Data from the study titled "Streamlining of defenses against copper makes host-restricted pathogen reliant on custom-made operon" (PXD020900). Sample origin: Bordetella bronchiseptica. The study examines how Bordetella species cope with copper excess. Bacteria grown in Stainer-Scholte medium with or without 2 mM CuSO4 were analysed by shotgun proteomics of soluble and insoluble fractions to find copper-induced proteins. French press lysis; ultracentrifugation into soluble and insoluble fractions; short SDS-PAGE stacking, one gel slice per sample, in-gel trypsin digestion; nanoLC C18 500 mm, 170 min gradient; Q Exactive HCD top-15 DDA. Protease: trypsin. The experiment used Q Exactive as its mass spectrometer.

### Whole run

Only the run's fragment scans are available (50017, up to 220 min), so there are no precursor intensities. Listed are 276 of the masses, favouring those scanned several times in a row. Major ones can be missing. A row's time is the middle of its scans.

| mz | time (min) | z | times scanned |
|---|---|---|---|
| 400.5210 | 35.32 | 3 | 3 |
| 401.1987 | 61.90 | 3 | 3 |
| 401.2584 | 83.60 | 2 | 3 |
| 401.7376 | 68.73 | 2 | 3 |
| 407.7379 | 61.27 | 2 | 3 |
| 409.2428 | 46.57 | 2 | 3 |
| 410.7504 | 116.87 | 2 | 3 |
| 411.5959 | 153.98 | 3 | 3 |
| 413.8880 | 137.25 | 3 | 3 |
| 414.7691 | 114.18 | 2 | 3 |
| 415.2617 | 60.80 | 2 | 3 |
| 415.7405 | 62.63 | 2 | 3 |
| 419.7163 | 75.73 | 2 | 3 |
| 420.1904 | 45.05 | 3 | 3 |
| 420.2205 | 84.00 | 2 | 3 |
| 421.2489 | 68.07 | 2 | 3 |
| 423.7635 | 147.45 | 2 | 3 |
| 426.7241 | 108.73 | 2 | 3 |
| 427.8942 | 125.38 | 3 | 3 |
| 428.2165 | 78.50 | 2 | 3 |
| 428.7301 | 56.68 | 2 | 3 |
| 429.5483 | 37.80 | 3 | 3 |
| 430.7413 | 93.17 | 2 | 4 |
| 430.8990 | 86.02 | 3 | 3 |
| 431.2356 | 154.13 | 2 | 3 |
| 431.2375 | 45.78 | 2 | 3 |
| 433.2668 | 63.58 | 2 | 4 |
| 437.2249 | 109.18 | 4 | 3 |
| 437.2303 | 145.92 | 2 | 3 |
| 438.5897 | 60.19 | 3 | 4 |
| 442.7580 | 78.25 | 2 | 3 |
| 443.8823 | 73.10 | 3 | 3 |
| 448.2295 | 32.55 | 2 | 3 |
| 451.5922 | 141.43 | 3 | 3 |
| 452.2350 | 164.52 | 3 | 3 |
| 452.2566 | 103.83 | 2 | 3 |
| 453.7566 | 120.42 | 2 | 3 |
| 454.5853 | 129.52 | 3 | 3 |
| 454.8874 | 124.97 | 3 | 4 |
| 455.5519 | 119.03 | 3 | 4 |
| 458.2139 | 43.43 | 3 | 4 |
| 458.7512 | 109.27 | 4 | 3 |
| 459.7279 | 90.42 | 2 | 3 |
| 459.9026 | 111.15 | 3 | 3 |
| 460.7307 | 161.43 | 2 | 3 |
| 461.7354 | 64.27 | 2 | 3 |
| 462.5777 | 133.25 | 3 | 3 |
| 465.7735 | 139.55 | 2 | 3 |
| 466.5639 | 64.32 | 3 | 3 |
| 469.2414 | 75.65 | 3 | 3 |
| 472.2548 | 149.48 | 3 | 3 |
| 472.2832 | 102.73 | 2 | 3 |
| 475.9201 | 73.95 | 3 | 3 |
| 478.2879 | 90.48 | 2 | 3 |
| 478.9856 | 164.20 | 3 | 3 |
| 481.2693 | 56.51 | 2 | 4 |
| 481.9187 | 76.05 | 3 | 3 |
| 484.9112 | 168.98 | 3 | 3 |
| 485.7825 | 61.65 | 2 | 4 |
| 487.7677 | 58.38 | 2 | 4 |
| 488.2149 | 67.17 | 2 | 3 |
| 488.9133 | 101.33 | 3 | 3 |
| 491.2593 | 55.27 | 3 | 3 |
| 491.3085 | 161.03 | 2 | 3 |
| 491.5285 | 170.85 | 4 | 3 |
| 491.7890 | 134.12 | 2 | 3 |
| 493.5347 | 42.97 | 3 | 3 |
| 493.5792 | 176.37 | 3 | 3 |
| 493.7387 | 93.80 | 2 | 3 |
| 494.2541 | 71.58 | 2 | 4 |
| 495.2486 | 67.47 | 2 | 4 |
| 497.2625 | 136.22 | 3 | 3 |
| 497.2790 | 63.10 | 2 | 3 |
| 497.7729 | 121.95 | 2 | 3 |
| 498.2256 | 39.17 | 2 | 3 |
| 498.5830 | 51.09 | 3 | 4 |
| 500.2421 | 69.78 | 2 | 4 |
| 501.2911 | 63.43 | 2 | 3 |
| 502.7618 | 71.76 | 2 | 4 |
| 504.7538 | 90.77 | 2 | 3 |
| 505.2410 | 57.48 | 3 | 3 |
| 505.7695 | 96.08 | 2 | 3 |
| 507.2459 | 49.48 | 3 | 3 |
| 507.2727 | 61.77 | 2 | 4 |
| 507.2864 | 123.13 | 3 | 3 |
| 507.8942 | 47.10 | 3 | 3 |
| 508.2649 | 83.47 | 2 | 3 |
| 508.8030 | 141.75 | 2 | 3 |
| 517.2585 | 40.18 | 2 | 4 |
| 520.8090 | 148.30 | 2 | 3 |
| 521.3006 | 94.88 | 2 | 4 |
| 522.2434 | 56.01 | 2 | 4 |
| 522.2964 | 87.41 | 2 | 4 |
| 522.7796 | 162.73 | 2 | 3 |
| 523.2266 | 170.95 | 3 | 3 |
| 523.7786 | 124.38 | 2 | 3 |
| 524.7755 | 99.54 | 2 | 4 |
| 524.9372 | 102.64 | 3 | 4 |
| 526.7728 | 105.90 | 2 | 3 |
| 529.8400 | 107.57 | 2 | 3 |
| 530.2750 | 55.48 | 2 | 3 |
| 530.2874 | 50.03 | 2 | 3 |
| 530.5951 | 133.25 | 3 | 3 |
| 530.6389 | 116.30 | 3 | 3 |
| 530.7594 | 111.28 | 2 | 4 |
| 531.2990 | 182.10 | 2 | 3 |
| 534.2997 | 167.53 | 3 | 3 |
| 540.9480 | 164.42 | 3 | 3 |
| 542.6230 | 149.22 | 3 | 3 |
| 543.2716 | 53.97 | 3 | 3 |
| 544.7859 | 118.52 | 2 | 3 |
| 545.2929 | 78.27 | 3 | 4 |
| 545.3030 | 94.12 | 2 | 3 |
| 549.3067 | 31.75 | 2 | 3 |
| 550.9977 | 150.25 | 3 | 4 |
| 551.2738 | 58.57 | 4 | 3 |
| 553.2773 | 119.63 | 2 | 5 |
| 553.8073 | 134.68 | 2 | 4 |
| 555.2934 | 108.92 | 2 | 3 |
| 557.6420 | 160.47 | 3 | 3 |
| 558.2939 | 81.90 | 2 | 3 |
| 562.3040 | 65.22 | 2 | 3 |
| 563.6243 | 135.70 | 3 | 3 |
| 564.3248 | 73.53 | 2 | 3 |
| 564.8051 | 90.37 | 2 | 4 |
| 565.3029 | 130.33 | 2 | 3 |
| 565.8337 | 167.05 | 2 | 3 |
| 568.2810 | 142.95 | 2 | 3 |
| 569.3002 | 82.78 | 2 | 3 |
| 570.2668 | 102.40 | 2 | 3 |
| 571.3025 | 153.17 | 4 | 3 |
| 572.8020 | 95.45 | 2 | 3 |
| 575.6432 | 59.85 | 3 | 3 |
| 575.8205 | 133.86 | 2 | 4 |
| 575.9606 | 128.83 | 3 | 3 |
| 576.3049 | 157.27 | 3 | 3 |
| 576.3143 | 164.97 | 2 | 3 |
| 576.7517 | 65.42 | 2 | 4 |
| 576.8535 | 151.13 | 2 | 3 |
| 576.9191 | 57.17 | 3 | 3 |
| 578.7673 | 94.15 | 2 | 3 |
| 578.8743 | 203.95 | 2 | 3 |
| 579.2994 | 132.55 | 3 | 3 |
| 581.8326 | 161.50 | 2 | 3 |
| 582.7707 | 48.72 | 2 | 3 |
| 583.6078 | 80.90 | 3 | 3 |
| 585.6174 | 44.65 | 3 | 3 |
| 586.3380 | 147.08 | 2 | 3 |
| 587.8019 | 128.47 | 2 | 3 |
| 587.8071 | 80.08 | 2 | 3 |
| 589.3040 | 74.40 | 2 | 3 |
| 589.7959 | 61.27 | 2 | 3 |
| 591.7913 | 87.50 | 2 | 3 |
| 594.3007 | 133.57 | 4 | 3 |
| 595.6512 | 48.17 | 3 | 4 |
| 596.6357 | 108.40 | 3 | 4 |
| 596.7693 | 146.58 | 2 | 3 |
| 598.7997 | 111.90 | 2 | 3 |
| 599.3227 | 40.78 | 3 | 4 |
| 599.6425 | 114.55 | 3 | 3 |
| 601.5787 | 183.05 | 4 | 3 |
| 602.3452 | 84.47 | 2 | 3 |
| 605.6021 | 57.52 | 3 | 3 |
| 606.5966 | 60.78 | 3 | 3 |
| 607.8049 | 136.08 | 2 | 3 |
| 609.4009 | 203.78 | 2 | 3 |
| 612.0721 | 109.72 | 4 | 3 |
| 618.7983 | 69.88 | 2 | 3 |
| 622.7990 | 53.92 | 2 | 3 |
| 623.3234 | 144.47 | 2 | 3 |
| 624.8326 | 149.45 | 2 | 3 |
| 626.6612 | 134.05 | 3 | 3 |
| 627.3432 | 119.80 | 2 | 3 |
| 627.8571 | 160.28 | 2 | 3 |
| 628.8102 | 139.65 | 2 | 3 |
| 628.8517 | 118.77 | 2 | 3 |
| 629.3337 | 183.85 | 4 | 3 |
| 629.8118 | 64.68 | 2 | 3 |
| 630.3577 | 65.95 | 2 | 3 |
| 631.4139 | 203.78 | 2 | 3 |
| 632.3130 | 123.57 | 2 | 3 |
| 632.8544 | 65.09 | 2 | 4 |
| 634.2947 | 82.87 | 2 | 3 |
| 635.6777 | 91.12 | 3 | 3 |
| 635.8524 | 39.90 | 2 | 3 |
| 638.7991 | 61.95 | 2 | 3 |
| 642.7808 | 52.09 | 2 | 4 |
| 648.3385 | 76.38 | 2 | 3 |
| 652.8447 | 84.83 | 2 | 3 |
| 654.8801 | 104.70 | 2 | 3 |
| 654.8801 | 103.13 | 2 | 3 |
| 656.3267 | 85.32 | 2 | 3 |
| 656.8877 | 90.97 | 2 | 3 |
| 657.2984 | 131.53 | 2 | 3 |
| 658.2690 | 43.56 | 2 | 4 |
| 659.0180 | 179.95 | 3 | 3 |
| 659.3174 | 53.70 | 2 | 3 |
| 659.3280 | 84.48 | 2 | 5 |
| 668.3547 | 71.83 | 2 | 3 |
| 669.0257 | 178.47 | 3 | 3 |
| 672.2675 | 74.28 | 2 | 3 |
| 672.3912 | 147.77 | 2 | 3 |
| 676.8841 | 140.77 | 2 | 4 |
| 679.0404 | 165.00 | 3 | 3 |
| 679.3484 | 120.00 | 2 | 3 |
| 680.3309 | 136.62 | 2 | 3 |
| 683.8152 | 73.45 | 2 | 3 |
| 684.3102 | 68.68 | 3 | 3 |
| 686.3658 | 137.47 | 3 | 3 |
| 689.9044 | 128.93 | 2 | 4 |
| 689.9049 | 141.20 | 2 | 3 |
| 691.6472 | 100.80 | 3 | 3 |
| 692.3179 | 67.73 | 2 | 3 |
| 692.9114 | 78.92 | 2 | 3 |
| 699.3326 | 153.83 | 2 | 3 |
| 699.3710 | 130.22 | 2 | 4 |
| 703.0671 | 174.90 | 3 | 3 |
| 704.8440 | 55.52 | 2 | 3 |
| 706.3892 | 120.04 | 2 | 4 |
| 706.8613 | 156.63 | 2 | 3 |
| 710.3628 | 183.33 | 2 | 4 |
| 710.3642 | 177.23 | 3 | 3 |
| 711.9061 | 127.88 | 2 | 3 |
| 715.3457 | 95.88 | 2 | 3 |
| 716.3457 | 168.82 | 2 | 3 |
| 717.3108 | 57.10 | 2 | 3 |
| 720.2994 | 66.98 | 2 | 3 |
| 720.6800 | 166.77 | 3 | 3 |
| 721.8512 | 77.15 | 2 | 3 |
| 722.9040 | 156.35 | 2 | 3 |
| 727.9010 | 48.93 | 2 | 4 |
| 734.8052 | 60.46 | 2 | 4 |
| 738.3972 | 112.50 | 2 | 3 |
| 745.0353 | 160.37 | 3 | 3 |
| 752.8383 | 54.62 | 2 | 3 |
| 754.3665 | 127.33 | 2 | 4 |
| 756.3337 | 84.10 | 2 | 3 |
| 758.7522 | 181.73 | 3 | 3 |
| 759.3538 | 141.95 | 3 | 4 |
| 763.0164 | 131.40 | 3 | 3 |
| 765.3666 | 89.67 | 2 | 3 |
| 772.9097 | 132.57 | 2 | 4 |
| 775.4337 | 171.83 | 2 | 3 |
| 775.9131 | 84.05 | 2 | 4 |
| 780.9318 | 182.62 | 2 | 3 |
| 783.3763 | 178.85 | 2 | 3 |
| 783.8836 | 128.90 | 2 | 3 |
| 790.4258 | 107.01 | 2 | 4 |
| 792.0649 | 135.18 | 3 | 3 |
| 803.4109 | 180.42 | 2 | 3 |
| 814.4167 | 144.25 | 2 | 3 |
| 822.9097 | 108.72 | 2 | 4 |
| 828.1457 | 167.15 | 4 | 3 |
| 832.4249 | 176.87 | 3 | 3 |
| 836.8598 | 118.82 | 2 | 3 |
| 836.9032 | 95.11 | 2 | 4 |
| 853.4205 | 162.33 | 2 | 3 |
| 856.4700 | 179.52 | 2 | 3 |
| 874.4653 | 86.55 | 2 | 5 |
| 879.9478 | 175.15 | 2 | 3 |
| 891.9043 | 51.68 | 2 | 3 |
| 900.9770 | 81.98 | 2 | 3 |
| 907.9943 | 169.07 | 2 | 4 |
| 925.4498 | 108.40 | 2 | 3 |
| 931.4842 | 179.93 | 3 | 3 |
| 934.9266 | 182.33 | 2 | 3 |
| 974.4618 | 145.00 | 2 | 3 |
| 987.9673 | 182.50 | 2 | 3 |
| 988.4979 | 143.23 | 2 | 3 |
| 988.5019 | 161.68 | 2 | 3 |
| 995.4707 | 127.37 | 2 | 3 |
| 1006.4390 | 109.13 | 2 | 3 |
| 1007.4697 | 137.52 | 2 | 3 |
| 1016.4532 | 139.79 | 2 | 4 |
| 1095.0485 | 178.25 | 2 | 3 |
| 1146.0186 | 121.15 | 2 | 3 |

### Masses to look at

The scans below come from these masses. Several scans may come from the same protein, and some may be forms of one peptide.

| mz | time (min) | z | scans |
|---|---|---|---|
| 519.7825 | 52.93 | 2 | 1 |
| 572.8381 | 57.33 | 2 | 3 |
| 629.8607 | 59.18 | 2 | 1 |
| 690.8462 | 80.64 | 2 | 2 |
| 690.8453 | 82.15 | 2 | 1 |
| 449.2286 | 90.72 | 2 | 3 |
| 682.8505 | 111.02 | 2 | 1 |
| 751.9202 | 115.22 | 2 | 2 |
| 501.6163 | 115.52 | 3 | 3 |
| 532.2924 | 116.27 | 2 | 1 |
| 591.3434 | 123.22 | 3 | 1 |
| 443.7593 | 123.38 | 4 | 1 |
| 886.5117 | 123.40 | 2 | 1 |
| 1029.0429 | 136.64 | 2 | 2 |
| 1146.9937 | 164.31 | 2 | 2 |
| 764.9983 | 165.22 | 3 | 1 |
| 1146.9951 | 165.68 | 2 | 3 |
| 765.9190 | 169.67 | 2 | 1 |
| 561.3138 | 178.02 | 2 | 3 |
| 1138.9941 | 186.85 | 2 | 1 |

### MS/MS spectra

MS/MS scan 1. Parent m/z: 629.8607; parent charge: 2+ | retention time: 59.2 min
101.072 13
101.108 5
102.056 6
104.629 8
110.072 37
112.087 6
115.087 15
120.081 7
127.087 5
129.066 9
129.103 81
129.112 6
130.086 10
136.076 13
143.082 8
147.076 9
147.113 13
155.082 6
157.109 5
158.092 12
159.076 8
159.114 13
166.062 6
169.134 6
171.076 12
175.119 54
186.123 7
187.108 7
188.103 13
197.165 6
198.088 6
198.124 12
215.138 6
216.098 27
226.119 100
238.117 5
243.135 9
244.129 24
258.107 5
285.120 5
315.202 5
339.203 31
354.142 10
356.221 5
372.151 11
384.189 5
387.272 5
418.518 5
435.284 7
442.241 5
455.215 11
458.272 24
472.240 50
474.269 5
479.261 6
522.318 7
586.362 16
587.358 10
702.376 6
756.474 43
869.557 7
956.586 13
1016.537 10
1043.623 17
Fragment ions: [(101.108, "immonium K"), (112.087, "immonium R-NH3"), (129.112, "immonium R"), (157.109, "y1-H2O"), (158.092, "y1-NH3"), (175.119, "y1"), (188.103, "a2"), (198.088, "b2-H2O"), (216.098, "b2"), (285.120, "b3-H2O"), (372.151, "b4-H2O"), (435.284, "y8++"), (458.272, "y4"), (522.318, "y10++"), (586.362, "y5"), (756.474, "y7"), (869.557, "y8"), (956.586, "y9"), (1043.623, "y10")]
Proposed peptides:
  NTSSIGIKPVSR [almost certain, 99%]
Source protein: Isocitrate dehydrogenase [NADP] (icd, A0ABR4RLH2)

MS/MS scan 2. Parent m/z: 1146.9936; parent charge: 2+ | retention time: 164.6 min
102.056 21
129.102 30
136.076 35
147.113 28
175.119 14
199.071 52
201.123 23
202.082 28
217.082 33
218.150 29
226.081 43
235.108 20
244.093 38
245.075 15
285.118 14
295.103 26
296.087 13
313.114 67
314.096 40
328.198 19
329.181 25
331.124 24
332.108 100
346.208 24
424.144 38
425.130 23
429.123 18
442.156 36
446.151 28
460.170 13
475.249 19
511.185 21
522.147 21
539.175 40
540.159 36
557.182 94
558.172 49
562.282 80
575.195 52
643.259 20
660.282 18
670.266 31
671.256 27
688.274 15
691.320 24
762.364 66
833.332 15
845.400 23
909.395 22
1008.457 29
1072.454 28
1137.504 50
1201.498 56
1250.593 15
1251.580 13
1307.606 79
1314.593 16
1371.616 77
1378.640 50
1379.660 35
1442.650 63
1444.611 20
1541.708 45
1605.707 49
Fragment ions: [(102.056, "a1"), (129.102, "y1-H2O"), (136.076, "immonium Y"), (147.113, "y1"), (199.071, "internal SE-H2O"), (201.123, "y2-NH3"), (202.082, "internal NS"), (217.082, "internal SE"), (218.150, "y2"), (226.081, "b2-H2O"), (235.108, "internal YA"), (244.093, "b2"), (245.075, "internal ED"), (313.114, "b3-H2O"), (314.096, "b3-NH3"), (328.198, "y3-H2O"), (329.181, "y3-NH3"), (331.124, "b3"), (332.108, "internal SED"), (346.208, "y3"), (442.156, "b4-H2O"), (446.151, "internal NSED"), (460.170, "b4"), (475.249, "y4"), (511.185, "internal EYM[Oxidation]A"), (557.182, "b5-H2O"), (558.172, "b5-NH3"), (562.282, "y5"), (575.195, "b5"), (660.282, "a6"), (670.266, "b6-H2O"), (671.256, "b6-NH3"), (688.274, "b6"), (691.320, "y6"), (762.364, "y7"), (833.332, "b7-H2O"), (845.400, "y8-CH4SO"), (909.395, "y8"), (1008.457, "y9-CH4SO"), (1072.454, "y9"), (1137.504, "y10-CH4SO"), (1201.498, "y10"), (1250.593, "y11-CH4SO"), (1307.606, "y12-CH4SO"), (1314.593, "y11"), (1371.616, "y12"), (1378.640, "y13-CH4SO"), (1442.650, "y13"), (1541.708, "y14-CH4SO"), (1605.707, "y14")]
Proposed peptides:
  ENSEDIYAGIEYM[Oxidation]AESEQAK [almost certain, 99%]
Source protein: Isocitrate dehydrogenase [NADP] (icd, A0ABR4RLH2)

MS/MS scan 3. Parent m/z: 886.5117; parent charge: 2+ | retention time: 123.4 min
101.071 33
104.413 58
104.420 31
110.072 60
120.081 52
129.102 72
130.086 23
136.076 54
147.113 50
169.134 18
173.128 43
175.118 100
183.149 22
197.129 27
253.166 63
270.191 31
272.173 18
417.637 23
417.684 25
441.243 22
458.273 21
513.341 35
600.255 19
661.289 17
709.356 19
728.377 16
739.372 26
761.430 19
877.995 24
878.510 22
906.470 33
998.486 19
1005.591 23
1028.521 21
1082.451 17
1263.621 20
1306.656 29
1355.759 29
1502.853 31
Fragment ions: [(120.081, "immonium F"), (175.118, "y1"), (253.166, "b2-NH3"), (270.191, "b2"), (441.243, "y4-NH3"), (458.273, "y4"), (877.995, "p-NH3++"), (1355.759, "y13")]
Proposed peptides:
  IRFPNTSSIGIKPVSR [highly likely, 90%]
Source protein: Isocitrate dehydrogenase [NADP] (icd, A0ABR4RLH2)

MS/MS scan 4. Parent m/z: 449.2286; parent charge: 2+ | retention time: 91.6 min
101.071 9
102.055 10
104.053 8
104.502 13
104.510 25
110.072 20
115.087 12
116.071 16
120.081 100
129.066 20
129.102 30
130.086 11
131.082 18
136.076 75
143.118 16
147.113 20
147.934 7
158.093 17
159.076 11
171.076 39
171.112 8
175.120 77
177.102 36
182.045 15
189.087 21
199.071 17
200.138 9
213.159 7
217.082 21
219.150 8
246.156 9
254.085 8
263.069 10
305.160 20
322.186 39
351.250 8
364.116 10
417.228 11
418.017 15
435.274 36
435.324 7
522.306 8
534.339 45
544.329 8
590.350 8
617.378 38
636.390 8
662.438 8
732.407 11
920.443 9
Fragment ions: [(104.053, "immonium M"), (120.081, "immonium F"), (158.093, "y1-NH3"), (175.120, "y1"), (189.087, "a2"), (199.071, "b2-H2O"), (213.159, "internal VI"), (217.082, "b2"), (263.069, "internal DM[Oxidation]"), (305.160, "y2-NH3"), (322.186, "y2"), (364.116, "b3"), (417.228, "p-CH4SO++"), (435.274, "y3"), (534.339, "y4"), (617.378, "y5-CH4SO"), (732.407, "y6-CH4SO")]
Proposed peptides:
  TDM[Oxidation]VIFR [almost certain, 99%]
Source protein: Isocitrate dehydrogenase [NADP] (icd, A0ABR4RLH2)

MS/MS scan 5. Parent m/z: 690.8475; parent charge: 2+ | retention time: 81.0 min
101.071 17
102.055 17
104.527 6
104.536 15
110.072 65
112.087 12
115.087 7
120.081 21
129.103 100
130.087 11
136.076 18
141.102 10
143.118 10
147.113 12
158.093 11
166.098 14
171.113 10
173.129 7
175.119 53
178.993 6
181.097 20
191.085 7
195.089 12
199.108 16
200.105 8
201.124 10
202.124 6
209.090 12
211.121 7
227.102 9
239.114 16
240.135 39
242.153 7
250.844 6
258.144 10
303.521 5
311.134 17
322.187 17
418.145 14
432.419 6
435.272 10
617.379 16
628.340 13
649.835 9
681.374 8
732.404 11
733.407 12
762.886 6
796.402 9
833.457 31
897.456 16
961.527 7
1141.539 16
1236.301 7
Relative to scan 4, the neutral mass is about 483.24 Da heavier. The peaks in common include that scan's y1, y2 and y3.
Fragment ions: [(102.055, "a1"), (112.087, "immonium R-NH3"), (120.081, "immonium F"), (158.093, "y1-NH3"), (175.119, "y1"), (199.108, "a2"), (209.090, "b2-H2O"), (227.102, "b2"), (322.187, "y2"), (435.272, "y3"), (617.379, "y5-CH4SO"), (681.374, "y5"), (732.404, "y6-CH4SO"), (796.402, "y6"), (833.457, "y7-CH4SO"), (897.456, "y7")]
Proposed peptides:
  EPEKTDM[Oxidation]VIFR [almost certain, 99%]
Source protein: Isocitrate dehydrogenase [NADP] (icd, A0ABR4RLH2)

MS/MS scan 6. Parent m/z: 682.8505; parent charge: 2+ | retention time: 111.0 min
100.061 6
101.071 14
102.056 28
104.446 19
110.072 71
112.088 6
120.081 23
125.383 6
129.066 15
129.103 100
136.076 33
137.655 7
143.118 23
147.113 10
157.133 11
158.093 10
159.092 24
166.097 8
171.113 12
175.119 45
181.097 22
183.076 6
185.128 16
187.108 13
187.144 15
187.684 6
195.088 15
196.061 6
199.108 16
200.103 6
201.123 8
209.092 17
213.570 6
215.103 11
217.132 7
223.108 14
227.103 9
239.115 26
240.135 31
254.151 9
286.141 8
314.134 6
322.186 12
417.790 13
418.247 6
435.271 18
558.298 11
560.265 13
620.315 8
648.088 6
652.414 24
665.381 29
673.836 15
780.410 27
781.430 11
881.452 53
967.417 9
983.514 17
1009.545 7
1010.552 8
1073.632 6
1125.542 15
Compared with scan 5, this peptide measures about 15.99 Da lighter. Recurring here: that scan's b2, y1, y2 and y3. Moved by the same mass: scan 5's y5 to 665.381, y6 to 780.410, y7 to 881.452.
Fragment ions: [(102.056, "a1"), (112.088, "immonium R-NH3"), (120.081, "immonium F"), (158.093, "y1-NH3"), (175.119, "y1"), (199.108, "a2"), (209.092, "b2-H2O"), (227.103, "b2"), (322.186, "y2"), (418.247, "y3-NH3"), (435.271, "y3"), (665.381, "y5"), (673.836, "p-H2O++"), (780.410, "y6"), (881.452, "y7"), (1009.545, "y8"), (1010.552, "y8 iso1")]
Proposed peptides:
  EPEKTDMVIFR [almost certain, 99%]
Source protein: Isocitrate dehydrogenase [NADP] (icd, A0ABR4RLH2)

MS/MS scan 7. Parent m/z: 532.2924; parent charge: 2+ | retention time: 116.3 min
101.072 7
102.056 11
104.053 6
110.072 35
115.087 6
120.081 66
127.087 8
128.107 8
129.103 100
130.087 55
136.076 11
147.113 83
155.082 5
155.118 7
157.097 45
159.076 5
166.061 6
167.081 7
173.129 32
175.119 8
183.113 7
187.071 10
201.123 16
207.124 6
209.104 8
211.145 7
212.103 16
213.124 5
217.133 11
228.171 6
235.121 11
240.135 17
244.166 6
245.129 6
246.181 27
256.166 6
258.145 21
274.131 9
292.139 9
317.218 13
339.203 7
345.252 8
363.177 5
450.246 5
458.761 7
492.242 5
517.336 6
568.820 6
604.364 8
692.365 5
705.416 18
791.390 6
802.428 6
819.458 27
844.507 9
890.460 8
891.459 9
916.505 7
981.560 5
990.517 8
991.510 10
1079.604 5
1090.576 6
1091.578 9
Fragment ions: [(120.081, "immonium F"), (129.103, "y1-H2O"), (130.087, "y1-NH3"), (147.113, "y1"), (217.133, "a2"), (240.135, "internal SIG-H2O"), (245.129, "b2"), (258.145, "internal SIG"), (317.218, "y3"), (450.246, "y9-NH3++"), (458.761, "y9++"), (517.336, "y5"), (604.364, "y6"), (705.416, "y7"), (802.428, "y8-NH3"), (819.458, "y8"), (916.505, "y9")]
Proposed peptides:
  FPNTSSIGIK [almost certain, 99%]
Source protein: Isocitrate dehydrogenase [NADP] (icd, A0ABR4RLH2)

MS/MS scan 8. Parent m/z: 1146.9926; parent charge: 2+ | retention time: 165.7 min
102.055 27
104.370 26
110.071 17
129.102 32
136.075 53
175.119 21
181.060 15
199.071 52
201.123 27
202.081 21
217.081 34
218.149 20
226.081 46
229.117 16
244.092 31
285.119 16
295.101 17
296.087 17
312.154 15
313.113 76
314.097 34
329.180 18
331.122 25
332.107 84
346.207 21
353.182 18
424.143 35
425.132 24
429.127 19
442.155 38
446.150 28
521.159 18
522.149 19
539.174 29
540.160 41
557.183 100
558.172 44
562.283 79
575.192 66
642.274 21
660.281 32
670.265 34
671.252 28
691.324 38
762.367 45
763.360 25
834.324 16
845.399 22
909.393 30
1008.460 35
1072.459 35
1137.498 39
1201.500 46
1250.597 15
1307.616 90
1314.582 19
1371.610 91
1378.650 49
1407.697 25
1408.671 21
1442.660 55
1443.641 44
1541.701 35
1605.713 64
The same precursor as scan 2. Recurring here: scan 2's y7, y8, y9, y10, y11, y12, y13 and y14.
Fragment ions: [(102.055, "a1"), (129.102, "y1-H2O"), (136.075, "immonium Y"), (199.071, "internal SE-H2O"), (201.123, "y2-NH3"), (202.081, "internal NS"), (217.081, "internal SE"), (218.149, "y2"), (226.081, "b2-H2O"), (229.117, "internal DI"), (244.092, "b2"), (313.113, "b3-H2O"), (314.097, "b3-NH3"), (329.180, "y3-NH3"), (331.122, "b3"), (332.107, "internal SED"), (346.207, "y3"), (442.155, "b4-H2O"), (446.150, "internal NSED"), (557.183, "b5-H2O"), (558.172, "b5-NH3"), (562.283, "y5"), (575.192, "b5"), (670.265, "b6-H2O"), (671.252, "b6-NH3"), (691.324, "y6"), (762.367, "y7"), (834.324, "b7-NH3"), (845.399, "y8-CH4SO"), (909.393, "y8"), (1008.460, "y9-CH4SO"), (1072.459, "y9"), (1137.498, "y10-CH4SO"), (1201.500, "y10"), (1307.616, "y12-CH4SO"), (1314.582, "y11"), (1371.610, "y12"), (1378.650, "y13-CH4SO"), (1442.660, "y13"), (1541.701, "y14-CH4SO"), (1605.713, "y14")]
Proposed peptides:
  ENSEDIYAGIEYM[Oxidation]AESEQAK [almost certain, 99%]
Source protein: Isocitrate dehydrogenase [NADP] (icd, A0ABR4RLH2)

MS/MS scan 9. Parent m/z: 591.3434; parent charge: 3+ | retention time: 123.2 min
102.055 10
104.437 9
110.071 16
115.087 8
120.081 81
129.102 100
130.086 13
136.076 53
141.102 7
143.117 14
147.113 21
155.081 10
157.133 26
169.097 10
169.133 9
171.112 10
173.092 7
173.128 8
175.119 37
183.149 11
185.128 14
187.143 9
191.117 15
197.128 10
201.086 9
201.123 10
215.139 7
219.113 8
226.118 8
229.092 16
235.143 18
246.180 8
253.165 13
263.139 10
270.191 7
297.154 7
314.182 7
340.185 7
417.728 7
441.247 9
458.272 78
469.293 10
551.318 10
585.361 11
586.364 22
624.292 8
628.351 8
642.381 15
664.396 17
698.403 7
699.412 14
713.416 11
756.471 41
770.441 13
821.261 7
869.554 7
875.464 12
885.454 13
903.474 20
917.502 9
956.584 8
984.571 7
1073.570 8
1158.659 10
Same neutral mass as scan 3, at another charge and at about the same time. Shared peaks include scan 3's b2, y1 and y4.
Fragment ions: [(120.081, "immonium F"), (175.119, "y1"), (253.165, "b2-NH3"), (270.191, "b2"), (441.247, "y4-NH3"), (458.272, "y4"), (586.364, "y5"), (628.351, "b5"), (756.471, "y7"), (869.554, "y8"), (885.454, "b8-H2O"), (903.474, "b8"), (956.584, "y9"), (1073.570, "b10")]
Proposed peptides:
  IRFPNTSSIGIKPVSR [almost certain, 99%]
Source protein: Isocitrate dehydrogenase [NADP] (icd, A0ABR4RLH2)

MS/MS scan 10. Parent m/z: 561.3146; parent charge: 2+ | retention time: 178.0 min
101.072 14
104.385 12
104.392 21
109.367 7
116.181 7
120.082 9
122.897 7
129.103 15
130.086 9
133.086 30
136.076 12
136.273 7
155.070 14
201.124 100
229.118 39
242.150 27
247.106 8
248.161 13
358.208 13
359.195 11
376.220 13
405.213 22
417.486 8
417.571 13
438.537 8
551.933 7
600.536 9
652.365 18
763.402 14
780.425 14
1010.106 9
Fragment ions: [(101.072, "immonium Q"), (129.103, "y1-H2O"), (130.086, "y1-NH3"), (136.076, "immonium Y"), (201.124, "a2"), (229.118, "b2"), (242.150, "internal IQ"), (248.161, "y2"), (358.208, "y3-H2O"), (359.195, "y3-NH3"), (376.220, "y3"), (405.213, "internal IQY"), (652.365, "y5"), (763.402, "y6-NH3"), (780.425, "y6")]
Proposed peptides:
  DLIQYLQTK [almost certain, 99%]
Source protein: Isocitrate dehydrogenase [NADP] (icd, A0ABR4RLH2)

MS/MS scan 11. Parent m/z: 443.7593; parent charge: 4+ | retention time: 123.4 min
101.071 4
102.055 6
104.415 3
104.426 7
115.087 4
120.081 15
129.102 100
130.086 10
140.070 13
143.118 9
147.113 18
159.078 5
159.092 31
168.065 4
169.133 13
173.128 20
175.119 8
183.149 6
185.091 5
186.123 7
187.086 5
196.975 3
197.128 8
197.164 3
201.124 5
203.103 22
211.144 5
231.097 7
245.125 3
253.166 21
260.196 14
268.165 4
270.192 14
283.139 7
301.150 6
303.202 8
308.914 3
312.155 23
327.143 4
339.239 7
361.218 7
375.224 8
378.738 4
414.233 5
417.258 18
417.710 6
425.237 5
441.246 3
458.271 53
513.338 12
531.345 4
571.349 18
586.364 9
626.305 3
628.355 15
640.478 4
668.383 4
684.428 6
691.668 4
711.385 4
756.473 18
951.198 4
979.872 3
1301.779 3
Same neutral mass as scan 9, in a different charge state and at about the same time. The peaks in common include that scan's b2, b5, y1, y4, y5 and y7.
Fragment ions: [(120.081, "immonium F"), (175.119, "y1"), (245.125, "y2-NH3"), (253.166, "b2-NH3"), (270.192, "b2"), (339.239, "internal IKP"), (361.218, "y3"), (378.738, "y7++"), (417.258, "b3"), (441.246, "y4-NH3"), (458.271, "y4"), (586.364, "y5"), (628.355, "b5"), (711.385, "b6-H2O"), (756.473, "y7")]
Proposed peptides:
  IRFPNTSSIGIKPVSR [almost certain, 99%]
Source protein: Isocitrate dehydrogenase [NADP] (icd, A0ABR4RLH2)

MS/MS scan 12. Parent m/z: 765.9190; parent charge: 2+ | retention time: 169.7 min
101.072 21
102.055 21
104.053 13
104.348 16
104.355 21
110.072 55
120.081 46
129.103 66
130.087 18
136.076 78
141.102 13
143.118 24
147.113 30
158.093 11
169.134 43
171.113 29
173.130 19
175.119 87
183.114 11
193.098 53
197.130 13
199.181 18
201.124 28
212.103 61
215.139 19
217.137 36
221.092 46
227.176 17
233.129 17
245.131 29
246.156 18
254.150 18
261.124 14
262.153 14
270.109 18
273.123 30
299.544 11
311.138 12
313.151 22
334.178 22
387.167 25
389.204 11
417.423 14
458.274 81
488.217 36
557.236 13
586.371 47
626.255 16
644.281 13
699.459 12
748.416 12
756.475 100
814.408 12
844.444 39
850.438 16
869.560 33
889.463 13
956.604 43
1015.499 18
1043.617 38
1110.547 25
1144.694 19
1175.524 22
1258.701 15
Relative to scan 11, this peptide measures about 241.18 Da lighter. Recurring here: that scan's y1, y4, y5 and y7. Moved by the same mass: scan 11's b5 to 387.167 (b3 here).
Fragment ions: [(120.081, "immonium F"), (158.093, "y1-NH3"), (175.119, "y1"), (245.131, "a2"), (262.153, "y2"), (273.123, "b2"), (313.151, "internal PNT"), (387.167, "b3"), (389.204, "internal TSSI"), (458.274, "y4"), (488.217, "b4"), (557.236, "b5-H2O"), (586.371, "y5"), (699.459, "y6"), (756.475, "y7"), (869.560, "y8"), (956.604, "y9"), (1043.617, "y10"), (1258.701, "y12")]
Proposed peptides:
  [Formyl]-FPNTSSIGIKPVSR [highly likely, 85%]
Source protein: Isocitrate dehydrogenase [NADP] (icd, A0ABR4RLH2)

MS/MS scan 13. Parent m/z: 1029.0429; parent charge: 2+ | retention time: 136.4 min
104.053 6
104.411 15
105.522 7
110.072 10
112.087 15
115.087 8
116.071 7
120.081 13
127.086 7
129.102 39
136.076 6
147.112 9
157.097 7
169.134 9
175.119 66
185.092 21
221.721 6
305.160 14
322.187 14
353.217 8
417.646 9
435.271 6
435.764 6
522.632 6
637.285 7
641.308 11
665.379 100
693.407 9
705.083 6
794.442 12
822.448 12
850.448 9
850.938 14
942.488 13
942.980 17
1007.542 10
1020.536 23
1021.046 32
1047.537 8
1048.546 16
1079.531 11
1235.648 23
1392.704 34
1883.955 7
Relative to scan 6, the neutral mass is about 692.38 Da heavier. Recurring here: that scan's y1, y2, y3 and y5.
Fragment ions: [(104.053, "immonium M"), (112.087, "immonium R-NH3"), (120.081, "immonium F"), (129.102, "a2"), (157.097, "b2"), (175.119, "y1"), (185.092, "internal PS"), (305.160, "y2-NH3"), (322.187, "y2"), (435.271, "y3"), (665.379, "y5"), (693.407, "b7"), (822.448, "b8"), (850.448, "y14-NH3++"), (942.488, "y16-NH3++"), (1020.536, "p-NH3++"), (1021.046, "p-NH3++ iso1"), (1048.546, "b10"), (1235.648, "y10"), (1392.704, "b13"), (1883.955, "y16-NH3")]
Proposed peptides:
  GVPSPVREPEKTDMVIFR [highly likely, 90%]
Source protein: Isocitrate dehydrogenase [NADP] (icd, A0ABR4RLH2)

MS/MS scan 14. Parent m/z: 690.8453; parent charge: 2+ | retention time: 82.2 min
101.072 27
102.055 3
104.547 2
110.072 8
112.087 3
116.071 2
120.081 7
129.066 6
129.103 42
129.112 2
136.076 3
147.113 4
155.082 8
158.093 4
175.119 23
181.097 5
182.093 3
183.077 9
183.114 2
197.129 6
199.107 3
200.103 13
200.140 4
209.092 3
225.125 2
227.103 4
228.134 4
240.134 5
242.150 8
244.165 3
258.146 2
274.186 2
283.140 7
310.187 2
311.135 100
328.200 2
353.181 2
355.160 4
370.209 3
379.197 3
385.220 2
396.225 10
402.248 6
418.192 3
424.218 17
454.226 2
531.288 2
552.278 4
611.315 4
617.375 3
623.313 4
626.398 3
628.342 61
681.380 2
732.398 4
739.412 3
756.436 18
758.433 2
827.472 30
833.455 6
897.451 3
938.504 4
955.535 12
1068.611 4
The same precursor as scan 5. Shared peaks include that scan's b2, y1, y5 and y7.
Fragment ions: [(102.055, "a1"), (112.087, "immonium R-NH3"), (120.081, "immonium F"), (129.112, "immonium R"), (158.093, "y1-NH3"), (175.119, "y1"), (199.107, "a2"), (209.092, "b2-H2O"), (227.103, "b2"), (617.375, "y5-CH4SO"), (681.380, "y5"), (833.455, "y7-CH4SO"), (897.451, "y7")]
Proposed peptides:
  EPEKTDM[Oxidation]VIFR [highly likely, 90%]
Source protein: Isocitrate dehydrogenase [NADP] (icd, A0ABR4RLH2)

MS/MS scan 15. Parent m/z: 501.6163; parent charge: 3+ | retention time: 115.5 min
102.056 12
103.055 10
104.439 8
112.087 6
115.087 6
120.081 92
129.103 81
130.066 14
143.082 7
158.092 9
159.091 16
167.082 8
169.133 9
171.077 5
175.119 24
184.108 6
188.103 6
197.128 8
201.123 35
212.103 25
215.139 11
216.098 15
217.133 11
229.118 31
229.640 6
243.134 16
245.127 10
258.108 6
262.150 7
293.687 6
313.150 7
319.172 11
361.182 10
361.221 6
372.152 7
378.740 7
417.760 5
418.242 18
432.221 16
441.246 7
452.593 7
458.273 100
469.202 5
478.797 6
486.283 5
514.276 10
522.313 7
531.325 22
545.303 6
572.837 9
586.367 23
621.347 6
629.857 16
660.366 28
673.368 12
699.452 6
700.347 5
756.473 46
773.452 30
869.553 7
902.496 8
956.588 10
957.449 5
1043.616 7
Relative to scan 12, this peptide measures about 28.00 Da lighter. Recurring here: that scan's y2, y4, y5, y6, y7, y8, y9 and y10. Moved by the same mass: scan 12's b2 to 245.127.
Fragment ions: [(112.087, "immonium R-NH3"), (120.081, "immonium F"), (158.092, "y1-NH3"), (169.133, "internal PV-CO"), (175.119, "y1"), (184.108, "internal PN-CO"), (188.103, "internal NT-CO"), (197.128, "internal PV"), (201.123, "internal SI"), (212.103, "internal PN"), (216.098, "internal NT"), (217.133, "a2"), (229.640, "y4++"), (245.127, "b2"), (262.150, "y2"), (293.687, "y5++"), (313.150, "internal PNT"), (361.221, "y3"), (378.740, "y7++"), (441.246, "y4-NH3"), (452.593, "y13+++"), (458.273, "y4"), (478.797, "y9++"), (522.313, "y10++"), (572.837, "y11++"), (586.367, "y5"), (621.347, "b12++"), (629.857, "y12++"), (699.452, "y6"), (756.473, "y7"), (869.553, "y8"), (956.588, "y9"), (1043.616, "y10")]
Proposed peptides:
  FPNTSSIGIKPVSR [almost certain, 99%]
Source protein: Isocitrate dehydrogenase [NADP] (icd, A0ABR4RLH2)

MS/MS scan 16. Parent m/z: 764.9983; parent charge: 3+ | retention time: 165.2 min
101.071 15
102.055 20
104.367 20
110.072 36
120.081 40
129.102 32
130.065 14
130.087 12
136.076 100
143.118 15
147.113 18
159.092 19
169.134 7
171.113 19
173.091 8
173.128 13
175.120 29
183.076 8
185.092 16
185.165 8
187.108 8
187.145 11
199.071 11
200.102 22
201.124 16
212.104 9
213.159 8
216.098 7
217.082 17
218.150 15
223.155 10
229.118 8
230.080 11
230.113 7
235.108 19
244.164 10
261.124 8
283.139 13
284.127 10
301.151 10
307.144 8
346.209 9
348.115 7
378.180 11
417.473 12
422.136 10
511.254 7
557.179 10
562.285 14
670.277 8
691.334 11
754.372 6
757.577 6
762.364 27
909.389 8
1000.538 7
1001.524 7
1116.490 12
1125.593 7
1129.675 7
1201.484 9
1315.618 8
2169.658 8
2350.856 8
The same neutral mass as scan 2, at another charge. The peaks in common include scan 2's y1, y2, y3, y5, y6 and y7.
Fragment ions: [(101.071, "immonium Q"), (102.055, "a1"), (129.102, "y1-H2O"), (130.087, "y1-NH3"), (136.076, "immonium Y"), (147.113, "y1"), (201.124, "y2-NH3"), (216.098, "a2"), (218.150, "y2"), (346.209, "y3"), (557.179, "b5-H2O"), (562.285, "y5"), (691.334, "y6"), (762.364, "y7")]
Proposed peptides:
  ENSEDIYAGIEYM[Oxidation]AESEQAK [highly likely, 90%]
Source protein: Isocitrate dehydrogenase [NADP] (icd, A0ABR4RLH2)

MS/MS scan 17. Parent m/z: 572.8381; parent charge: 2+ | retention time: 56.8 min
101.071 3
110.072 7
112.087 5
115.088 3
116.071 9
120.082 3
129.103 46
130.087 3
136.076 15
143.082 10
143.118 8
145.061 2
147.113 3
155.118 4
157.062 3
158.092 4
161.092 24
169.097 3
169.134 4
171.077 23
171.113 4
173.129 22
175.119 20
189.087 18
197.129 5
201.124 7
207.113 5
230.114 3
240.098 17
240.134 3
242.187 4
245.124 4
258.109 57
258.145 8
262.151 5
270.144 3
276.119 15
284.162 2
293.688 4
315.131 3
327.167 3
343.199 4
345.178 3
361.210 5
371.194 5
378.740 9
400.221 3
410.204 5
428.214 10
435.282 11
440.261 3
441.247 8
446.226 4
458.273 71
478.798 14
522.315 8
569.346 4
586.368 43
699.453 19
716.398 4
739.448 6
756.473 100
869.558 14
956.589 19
Compared with scan 1, this peptide measures about 114.05 Da lighter. Shared peaks include that scan's y1, y4, y5, y7, y8, y8++, y9 and y10++.
Fragment ions: [(112.087, "immonium R-NH3"), (143.118, "internal IG-CO"), (158.092, "y1-NH3"), (161.092, "a2"), (169.134, "internal PV-CO"), (171.077, "b2-H2O"), (171.113, "internal IG"), (173.129, "internal SI-CO"), (175.119, "y1"), (189.087, "b2"), (197.129, "internal PV"), (201.124, "internal SI"), (240.134, "internal SIG-H2O"), (242.187, "internal IK"), (245.124, "y2-NH3"), (258.109, "b3-H2O"), (258.145, "internal SIG"), (262.151, "y2"), (276.119, "b3"), (284.162, "internal PVS"), (293.688, "y5++"), (345.178, "internal SSIG"), (371.194, "b4-H2O"), (378.740, "y7++"), (428.214, "b5-H2O"), (435.282, "y8++"), (440.261, "y4-H2O"), (441.247, "y4-NH3"), (446.226, "b5"), (458.273, "y4"), (478.798, "y9++"), (522.315, "y10++"), (569.346, "y5-NH3"), (586.368, "y5"), (699.453, "y6"), (739.448, "y7-NH3"), (756.473, "y7"), (869.558, "y8"), (956.589, "y9")]
Proposed peptides:
  TSSIGIKPVSR [almost certain, 99%]
Source protein: Isocitrate dehydrogenase [NADP] (icd, A0ABR4RLH2)

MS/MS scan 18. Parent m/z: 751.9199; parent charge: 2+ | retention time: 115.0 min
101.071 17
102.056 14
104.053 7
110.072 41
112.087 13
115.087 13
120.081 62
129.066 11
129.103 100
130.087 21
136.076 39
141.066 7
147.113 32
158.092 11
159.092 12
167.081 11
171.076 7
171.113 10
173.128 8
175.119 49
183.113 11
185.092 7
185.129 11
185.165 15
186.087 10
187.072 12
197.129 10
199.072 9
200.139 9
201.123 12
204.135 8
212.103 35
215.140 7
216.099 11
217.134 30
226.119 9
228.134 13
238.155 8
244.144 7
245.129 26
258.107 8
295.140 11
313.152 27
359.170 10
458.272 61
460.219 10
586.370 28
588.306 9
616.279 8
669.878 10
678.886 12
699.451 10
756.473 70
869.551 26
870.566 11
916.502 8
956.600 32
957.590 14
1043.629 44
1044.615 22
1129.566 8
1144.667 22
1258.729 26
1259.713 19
Same neutral mass as scan 15, at another charge. The peaks in common include scan 15's y1, y4, y5, y6, y7, y8, y9 and y10.
Fragment ions: [(112.087, "immonium R-NH3"), (120.081, "immonium F"), (158.092, "y1-NH3"), (171.113, "internal IG"), (173.128, "internal SI-CO"), (175.119, "y1"), (183.113, "internal SI-H2O"), (197.129, "internal PV"), (201.123, "internal SI"), (212.103, "internal PN"), (216.099, "internal NT"), (217.134, "a2"), (244.144, "y2-H2O"), (245.129, "b2"), (295.140, "internal PNT-H2O"), (313.152, "internal PNT"), (359.170, "b3"), (458.272, "y4"), (460.219, "b4"), (586.370, "y5"), (616.279, "b6-H2O"), (669.878, "y13-NH3++"), (699.451, "y6"), (756.473, "y7"), (869.551, "y8"), (956.600, "y9"), (1043.629, "y10"), (1144.667, "y11"), (1258.729, "y12")]
Proposed peptides:
  FPNTSSIGIKPVSR [almost certain, 99%]
Source protein: Isocitrate dehydrogenase [NADP] (icd, A0ABR4RLH2)

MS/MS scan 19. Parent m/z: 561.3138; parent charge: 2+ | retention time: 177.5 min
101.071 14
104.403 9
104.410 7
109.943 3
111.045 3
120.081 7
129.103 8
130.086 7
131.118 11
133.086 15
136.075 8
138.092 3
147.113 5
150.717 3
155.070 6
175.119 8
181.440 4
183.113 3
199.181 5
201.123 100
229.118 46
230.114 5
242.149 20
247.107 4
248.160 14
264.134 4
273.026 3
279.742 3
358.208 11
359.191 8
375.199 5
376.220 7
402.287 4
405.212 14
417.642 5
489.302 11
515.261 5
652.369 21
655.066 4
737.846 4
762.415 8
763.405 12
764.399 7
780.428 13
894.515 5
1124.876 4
Same precursor as scan 10. Recurring here: scan 10's b2, y2, y3, y5 and y6.
Fragment ions: [(101.071, "immonium Q"), (129.103, "y1-H2O"), (130.086, "y1-NH3"), (136.075, "immonium Y"), (147.113, "y1"), (201.123, "a2"), (229.118, "b2"), (230.114, "internal QT"), (242.149, "internal IQ"), (248.160, "y2"), (358.208, "y3-H2O"), (359.191, "y3-NH3"), (376.220, "y3"), (405.212, "internal IQY"), (489.302, "y4"), (652.369, "y5"), (762.415, "y6-H2O"), (763.405, "y6-NH3"), (780.428, "y6")]
Proposed peptides:
  DLIQYLQTK [almost certain, 99%]
Source protein: Isocitrate dehydrogenase [NADP] (icd, A0ABR4RLH2)

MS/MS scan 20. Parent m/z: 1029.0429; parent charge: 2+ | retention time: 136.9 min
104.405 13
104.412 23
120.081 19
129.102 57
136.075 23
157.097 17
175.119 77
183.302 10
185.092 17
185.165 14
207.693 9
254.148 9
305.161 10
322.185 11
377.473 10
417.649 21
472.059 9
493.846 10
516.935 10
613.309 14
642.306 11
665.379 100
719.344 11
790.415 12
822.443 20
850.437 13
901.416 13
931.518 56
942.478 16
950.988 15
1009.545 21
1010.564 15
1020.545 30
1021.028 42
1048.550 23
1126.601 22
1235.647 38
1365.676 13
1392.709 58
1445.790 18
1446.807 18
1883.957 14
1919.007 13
Same precursor as scan 13. The peaks in common include scan 13's b2, b8, b10, b13, y1, y2, y5 and y10.
Fragment ions: [(120.081, "immonium F"), (129.102, "a2"), (157.097, "b2"), (175.119, "y1"), (185.092, "internal PS"), (254.148, "b3"), (305.161, "y2-NH3"), (322.185, "y2"), (665.379, "y5"), (822.443, "b8"), (850.437, "y14-NH3++"), (942.478, "y16-NH3++"), (950.988, "y16++"), (1009.545, "y8"), (1020.545, "a10"), (1048.550, "b10"), (1235.647, "y10"), (1392.709, "b13"), (1883.957, "y16-NH3")]
Proposed peptides:
  GVPSPVREPEKTDMVIFR [highly likely, 90%]
Source protein: Isocitrate dehydrogenase [NADP] (icd, A0ABR4RLH2)

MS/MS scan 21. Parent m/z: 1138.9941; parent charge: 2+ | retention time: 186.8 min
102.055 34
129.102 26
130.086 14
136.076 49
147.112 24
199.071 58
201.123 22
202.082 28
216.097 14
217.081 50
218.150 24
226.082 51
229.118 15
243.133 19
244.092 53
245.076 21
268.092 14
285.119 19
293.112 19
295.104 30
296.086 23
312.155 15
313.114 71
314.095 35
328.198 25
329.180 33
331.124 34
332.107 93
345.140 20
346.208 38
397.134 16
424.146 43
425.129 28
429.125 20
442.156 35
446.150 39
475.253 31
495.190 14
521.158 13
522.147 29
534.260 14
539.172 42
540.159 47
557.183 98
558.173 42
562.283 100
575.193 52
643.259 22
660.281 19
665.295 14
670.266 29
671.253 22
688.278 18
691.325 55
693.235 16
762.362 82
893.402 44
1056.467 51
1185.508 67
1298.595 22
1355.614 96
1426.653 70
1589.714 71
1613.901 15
Relative to scan 8, the neutral mass is about 16.00 Da lighter. Recurring here: scan 8's b2, b3, b5, y2, y3, y5, y6 and y7. Moved by the same mass: scan 8's y8 to 893.402, y9 to 1056.467, y10 to 1185.508, y11 to 1298.595, y12 to 1355.614.
Fragment ions: [(102.055, "a1"), (129.102, "y1-H2O"), (130.086, "y1-NH3"), (136.076, "immonium Y"), (147.112, "y1"), (199.071, "internal SE-H2O"), (201.123, "y2-NH3"), (202.082, "internal NS"), (216.097, "a2"), (217.081, "internal SE"), (218.150, "y2"), (226.082, "b2-H2O"), (229.118, "internal DI"), (243.133, "internal IE"), (244.092, "b2"), (245.076, "internal ED"), (293.112, "internal EY"), (313.114, "b3-H2O"), (314.095, "b3-NH3"), (328.198, "y3-H2O"), (329.180, "y3-NH3"), (331.124, "b3"), (332.107, "internal SED"), (345.140, "internal SEQ"), (346.208, "y3"), (442.156, "b4-H2O"), (446.150, "internal NSED"), (475.253, "y4"), (495.190, "internal EYMA"), (557.183, "b5-H2O"), (558.173, "b5-NH3"), (562.283, "y5"), (575.193, "b5"), (660.281, "a6"), (670.266, "b6-H2O"), (671.253, "b6-NH3"), (688.278, "b6"), (691.325, "y6"), (762.362, "y7"), (893.402, "y8"), (1056.467, "y9"), (1185.508, "y10"), (1298.595, "y11"), (1355.614, "y12"), (1426.653, "y13"), (1589.714, "y14")]
Proposed peptides:
  ENSEDIYAGIEYMAESEQAK [almost certain, 99%]
Source protein: Isocitrate dehydrogenase [NADP] (icd, A0ABR4RLH2)

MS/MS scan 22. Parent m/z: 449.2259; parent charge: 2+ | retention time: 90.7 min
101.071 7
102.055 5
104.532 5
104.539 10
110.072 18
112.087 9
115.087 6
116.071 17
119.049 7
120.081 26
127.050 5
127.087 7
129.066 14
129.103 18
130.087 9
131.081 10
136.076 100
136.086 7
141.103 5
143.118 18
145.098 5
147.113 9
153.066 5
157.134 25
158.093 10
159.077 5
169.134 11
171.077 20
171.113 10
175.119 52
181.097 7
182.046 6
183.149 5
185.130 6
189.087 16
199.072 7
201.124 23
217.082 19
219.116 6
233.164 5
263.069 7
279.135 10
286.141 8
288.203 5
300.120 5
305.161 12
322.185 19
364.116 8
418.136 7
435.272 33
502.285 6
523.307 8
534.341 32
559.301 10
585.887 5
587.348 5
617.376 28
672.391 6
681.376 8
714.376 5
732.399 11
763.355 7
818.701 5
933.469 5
Same precursor as scan 4. Shared peaks include scan 4's b2, b3, y1, y2, y3 and y4.
Fragment ions: [(112.087, "immonium R-NH3"), (120.081, "immonium F"), (158.093, "y1-NH3"), (175.119, "y1"), (189.087, "a2"), (199.072, "b2-H2O"), (217.082, "b2"), (300.120, "b3-CH4SO"), (305.161, "y2-NH3"), (322.185, "y2"), (364.116, "b3"), (435.272, "y3"), (534.341, "y4"), (617.376, "y5-CH4SO"), (681.376, "y5")]
Proposed peptides:
  TDM[Oxidation]VIFR [highly likely, 90%]
Source protein: Isocitrate dehydrogenase [NADP] (icd, A0ABR4RLH2)

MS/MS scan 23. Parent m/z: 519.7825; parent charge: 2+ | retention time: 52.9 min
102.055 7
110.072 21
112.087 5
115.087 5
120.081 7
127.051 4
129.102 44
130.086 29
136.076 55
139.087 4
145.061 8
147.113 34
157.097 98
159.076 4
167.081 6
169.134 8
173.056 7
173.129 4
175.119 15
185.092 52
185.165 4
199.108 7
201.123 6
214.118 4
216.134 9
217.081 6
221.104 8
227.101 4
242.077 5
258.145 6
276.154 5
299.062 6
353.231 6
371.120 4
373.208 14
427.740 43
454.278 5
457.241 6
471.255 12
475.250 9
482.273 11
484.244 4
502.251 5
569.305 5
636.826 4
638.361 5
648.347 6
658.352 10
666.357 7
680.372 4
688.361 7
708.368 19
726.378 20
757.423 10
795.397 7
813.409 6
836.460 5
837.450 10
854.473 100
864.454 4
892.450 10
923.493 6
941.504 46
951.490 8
Fragment ions: [(102.055, "immonium E"), (112.087, "immonium R-NH3"), (129.102, "y1-H2O"), (130.086, "y1-NH3"), (147.113, "y1"), (157.097, "a2"), (167.081, "b2-H2O"), (185.092, "b2"), (199.108, "internal EP-CO"), (227.101, "internal EP"), (258.145, "y2-H2O"), (276.154, "y2"), (353.231, "internal PVR"), (373.208, "y3"), (427.740, "y7++"), (471.255, "y8++"), (482.273, "internal PVRE"), (484.244, "y4-H2O"), (502.251, "y4"), (638.361, "a6"), (648.347, "b6-H2O"), (658.352, "y5"), (666.357, "b6"), (708.368, "internal PVREPE"), (757.423, "y6"), (836.460, "y7-H2O"), (837.450, "y7-NH3"), (854.473, "y7"), (864.454, "a8"), (892.450, "b8"), (923.493, "y8-H2O"), (941.504, "y8")]
Proposed peptides:
  PSPVREPEK [almost certain, 99%]
Source protein: Isocitrate dehydrogenase [NADP] (icd, A0ABR4RLH2)

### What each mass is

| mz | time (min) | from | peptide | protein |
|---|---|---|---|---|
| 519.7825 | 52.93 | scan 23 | PSPVREPEK | icd |
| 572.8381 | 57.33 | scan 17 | TSSIGIKPVSR | icd |
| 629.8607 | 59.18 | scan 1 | NTSSIGIKPVSR | icd |
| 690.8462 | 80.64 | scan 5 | EPEKTDM[Oxidation]VIFR | icd |
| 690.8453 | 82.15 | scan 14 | EPEKTDM[Oxidation]VIFR | icd |
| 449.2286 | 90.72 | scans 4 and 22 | TDM[Oxidation]VIFR | icd |
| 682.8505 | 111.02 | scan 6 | EPEKTDMVIFR | icd |
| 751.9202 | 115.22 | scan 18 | FPNTSSIGIKPVSR | icd |
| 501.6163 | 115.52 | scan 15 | FPNTSSIGIKPVSR | icd |
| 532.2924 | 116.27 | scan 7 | FPNTSSIGIK | icd |
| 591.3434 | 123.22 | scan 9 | IRFPNTSSIGIKPVSR | icd |
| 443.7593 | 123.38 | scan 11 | IRFPNTSSIGIKPVSR | icd |
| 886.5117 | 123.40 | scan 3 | IRFPNTSSIGIKPVSR | icd |
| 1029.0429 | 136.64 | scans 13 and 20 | GVPSPVREPEKTDMVIFR | icd |
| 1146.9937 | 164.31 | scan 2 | ENSEDIYAGIEYM[Oxidation]AESEQAK | icd |
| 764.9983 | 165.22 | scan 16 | ENSEDIYAGIEYM[Oxidation]AESEQAK | icd |
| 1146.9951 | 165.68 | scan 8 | ENSEDIYAGIEYM[Oxidation]AESEQAK | icd |
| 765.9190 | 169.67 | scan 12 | [Formyl]-FPNTSSIGIKPVSR | icd |
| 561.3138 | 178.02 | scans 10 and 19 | DLIQYLQTK | icd |
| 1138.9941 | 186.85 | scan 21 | ENSEDIYAGIEYMAESEQAK | icd |

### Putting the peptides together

- Scans 1, 2, 3, 4, 5, 6, 7, 8, 9, 10, 11, 12, 13, 14, 15, 16, 17, 18, 19, 20, 21, 22 and 23: 11 peptides of Isocitrate dehydrogenase [NADP] (icd, A0ABR4RLH2). These scans cover residues 138-184 and 190-205 of its 418 residues.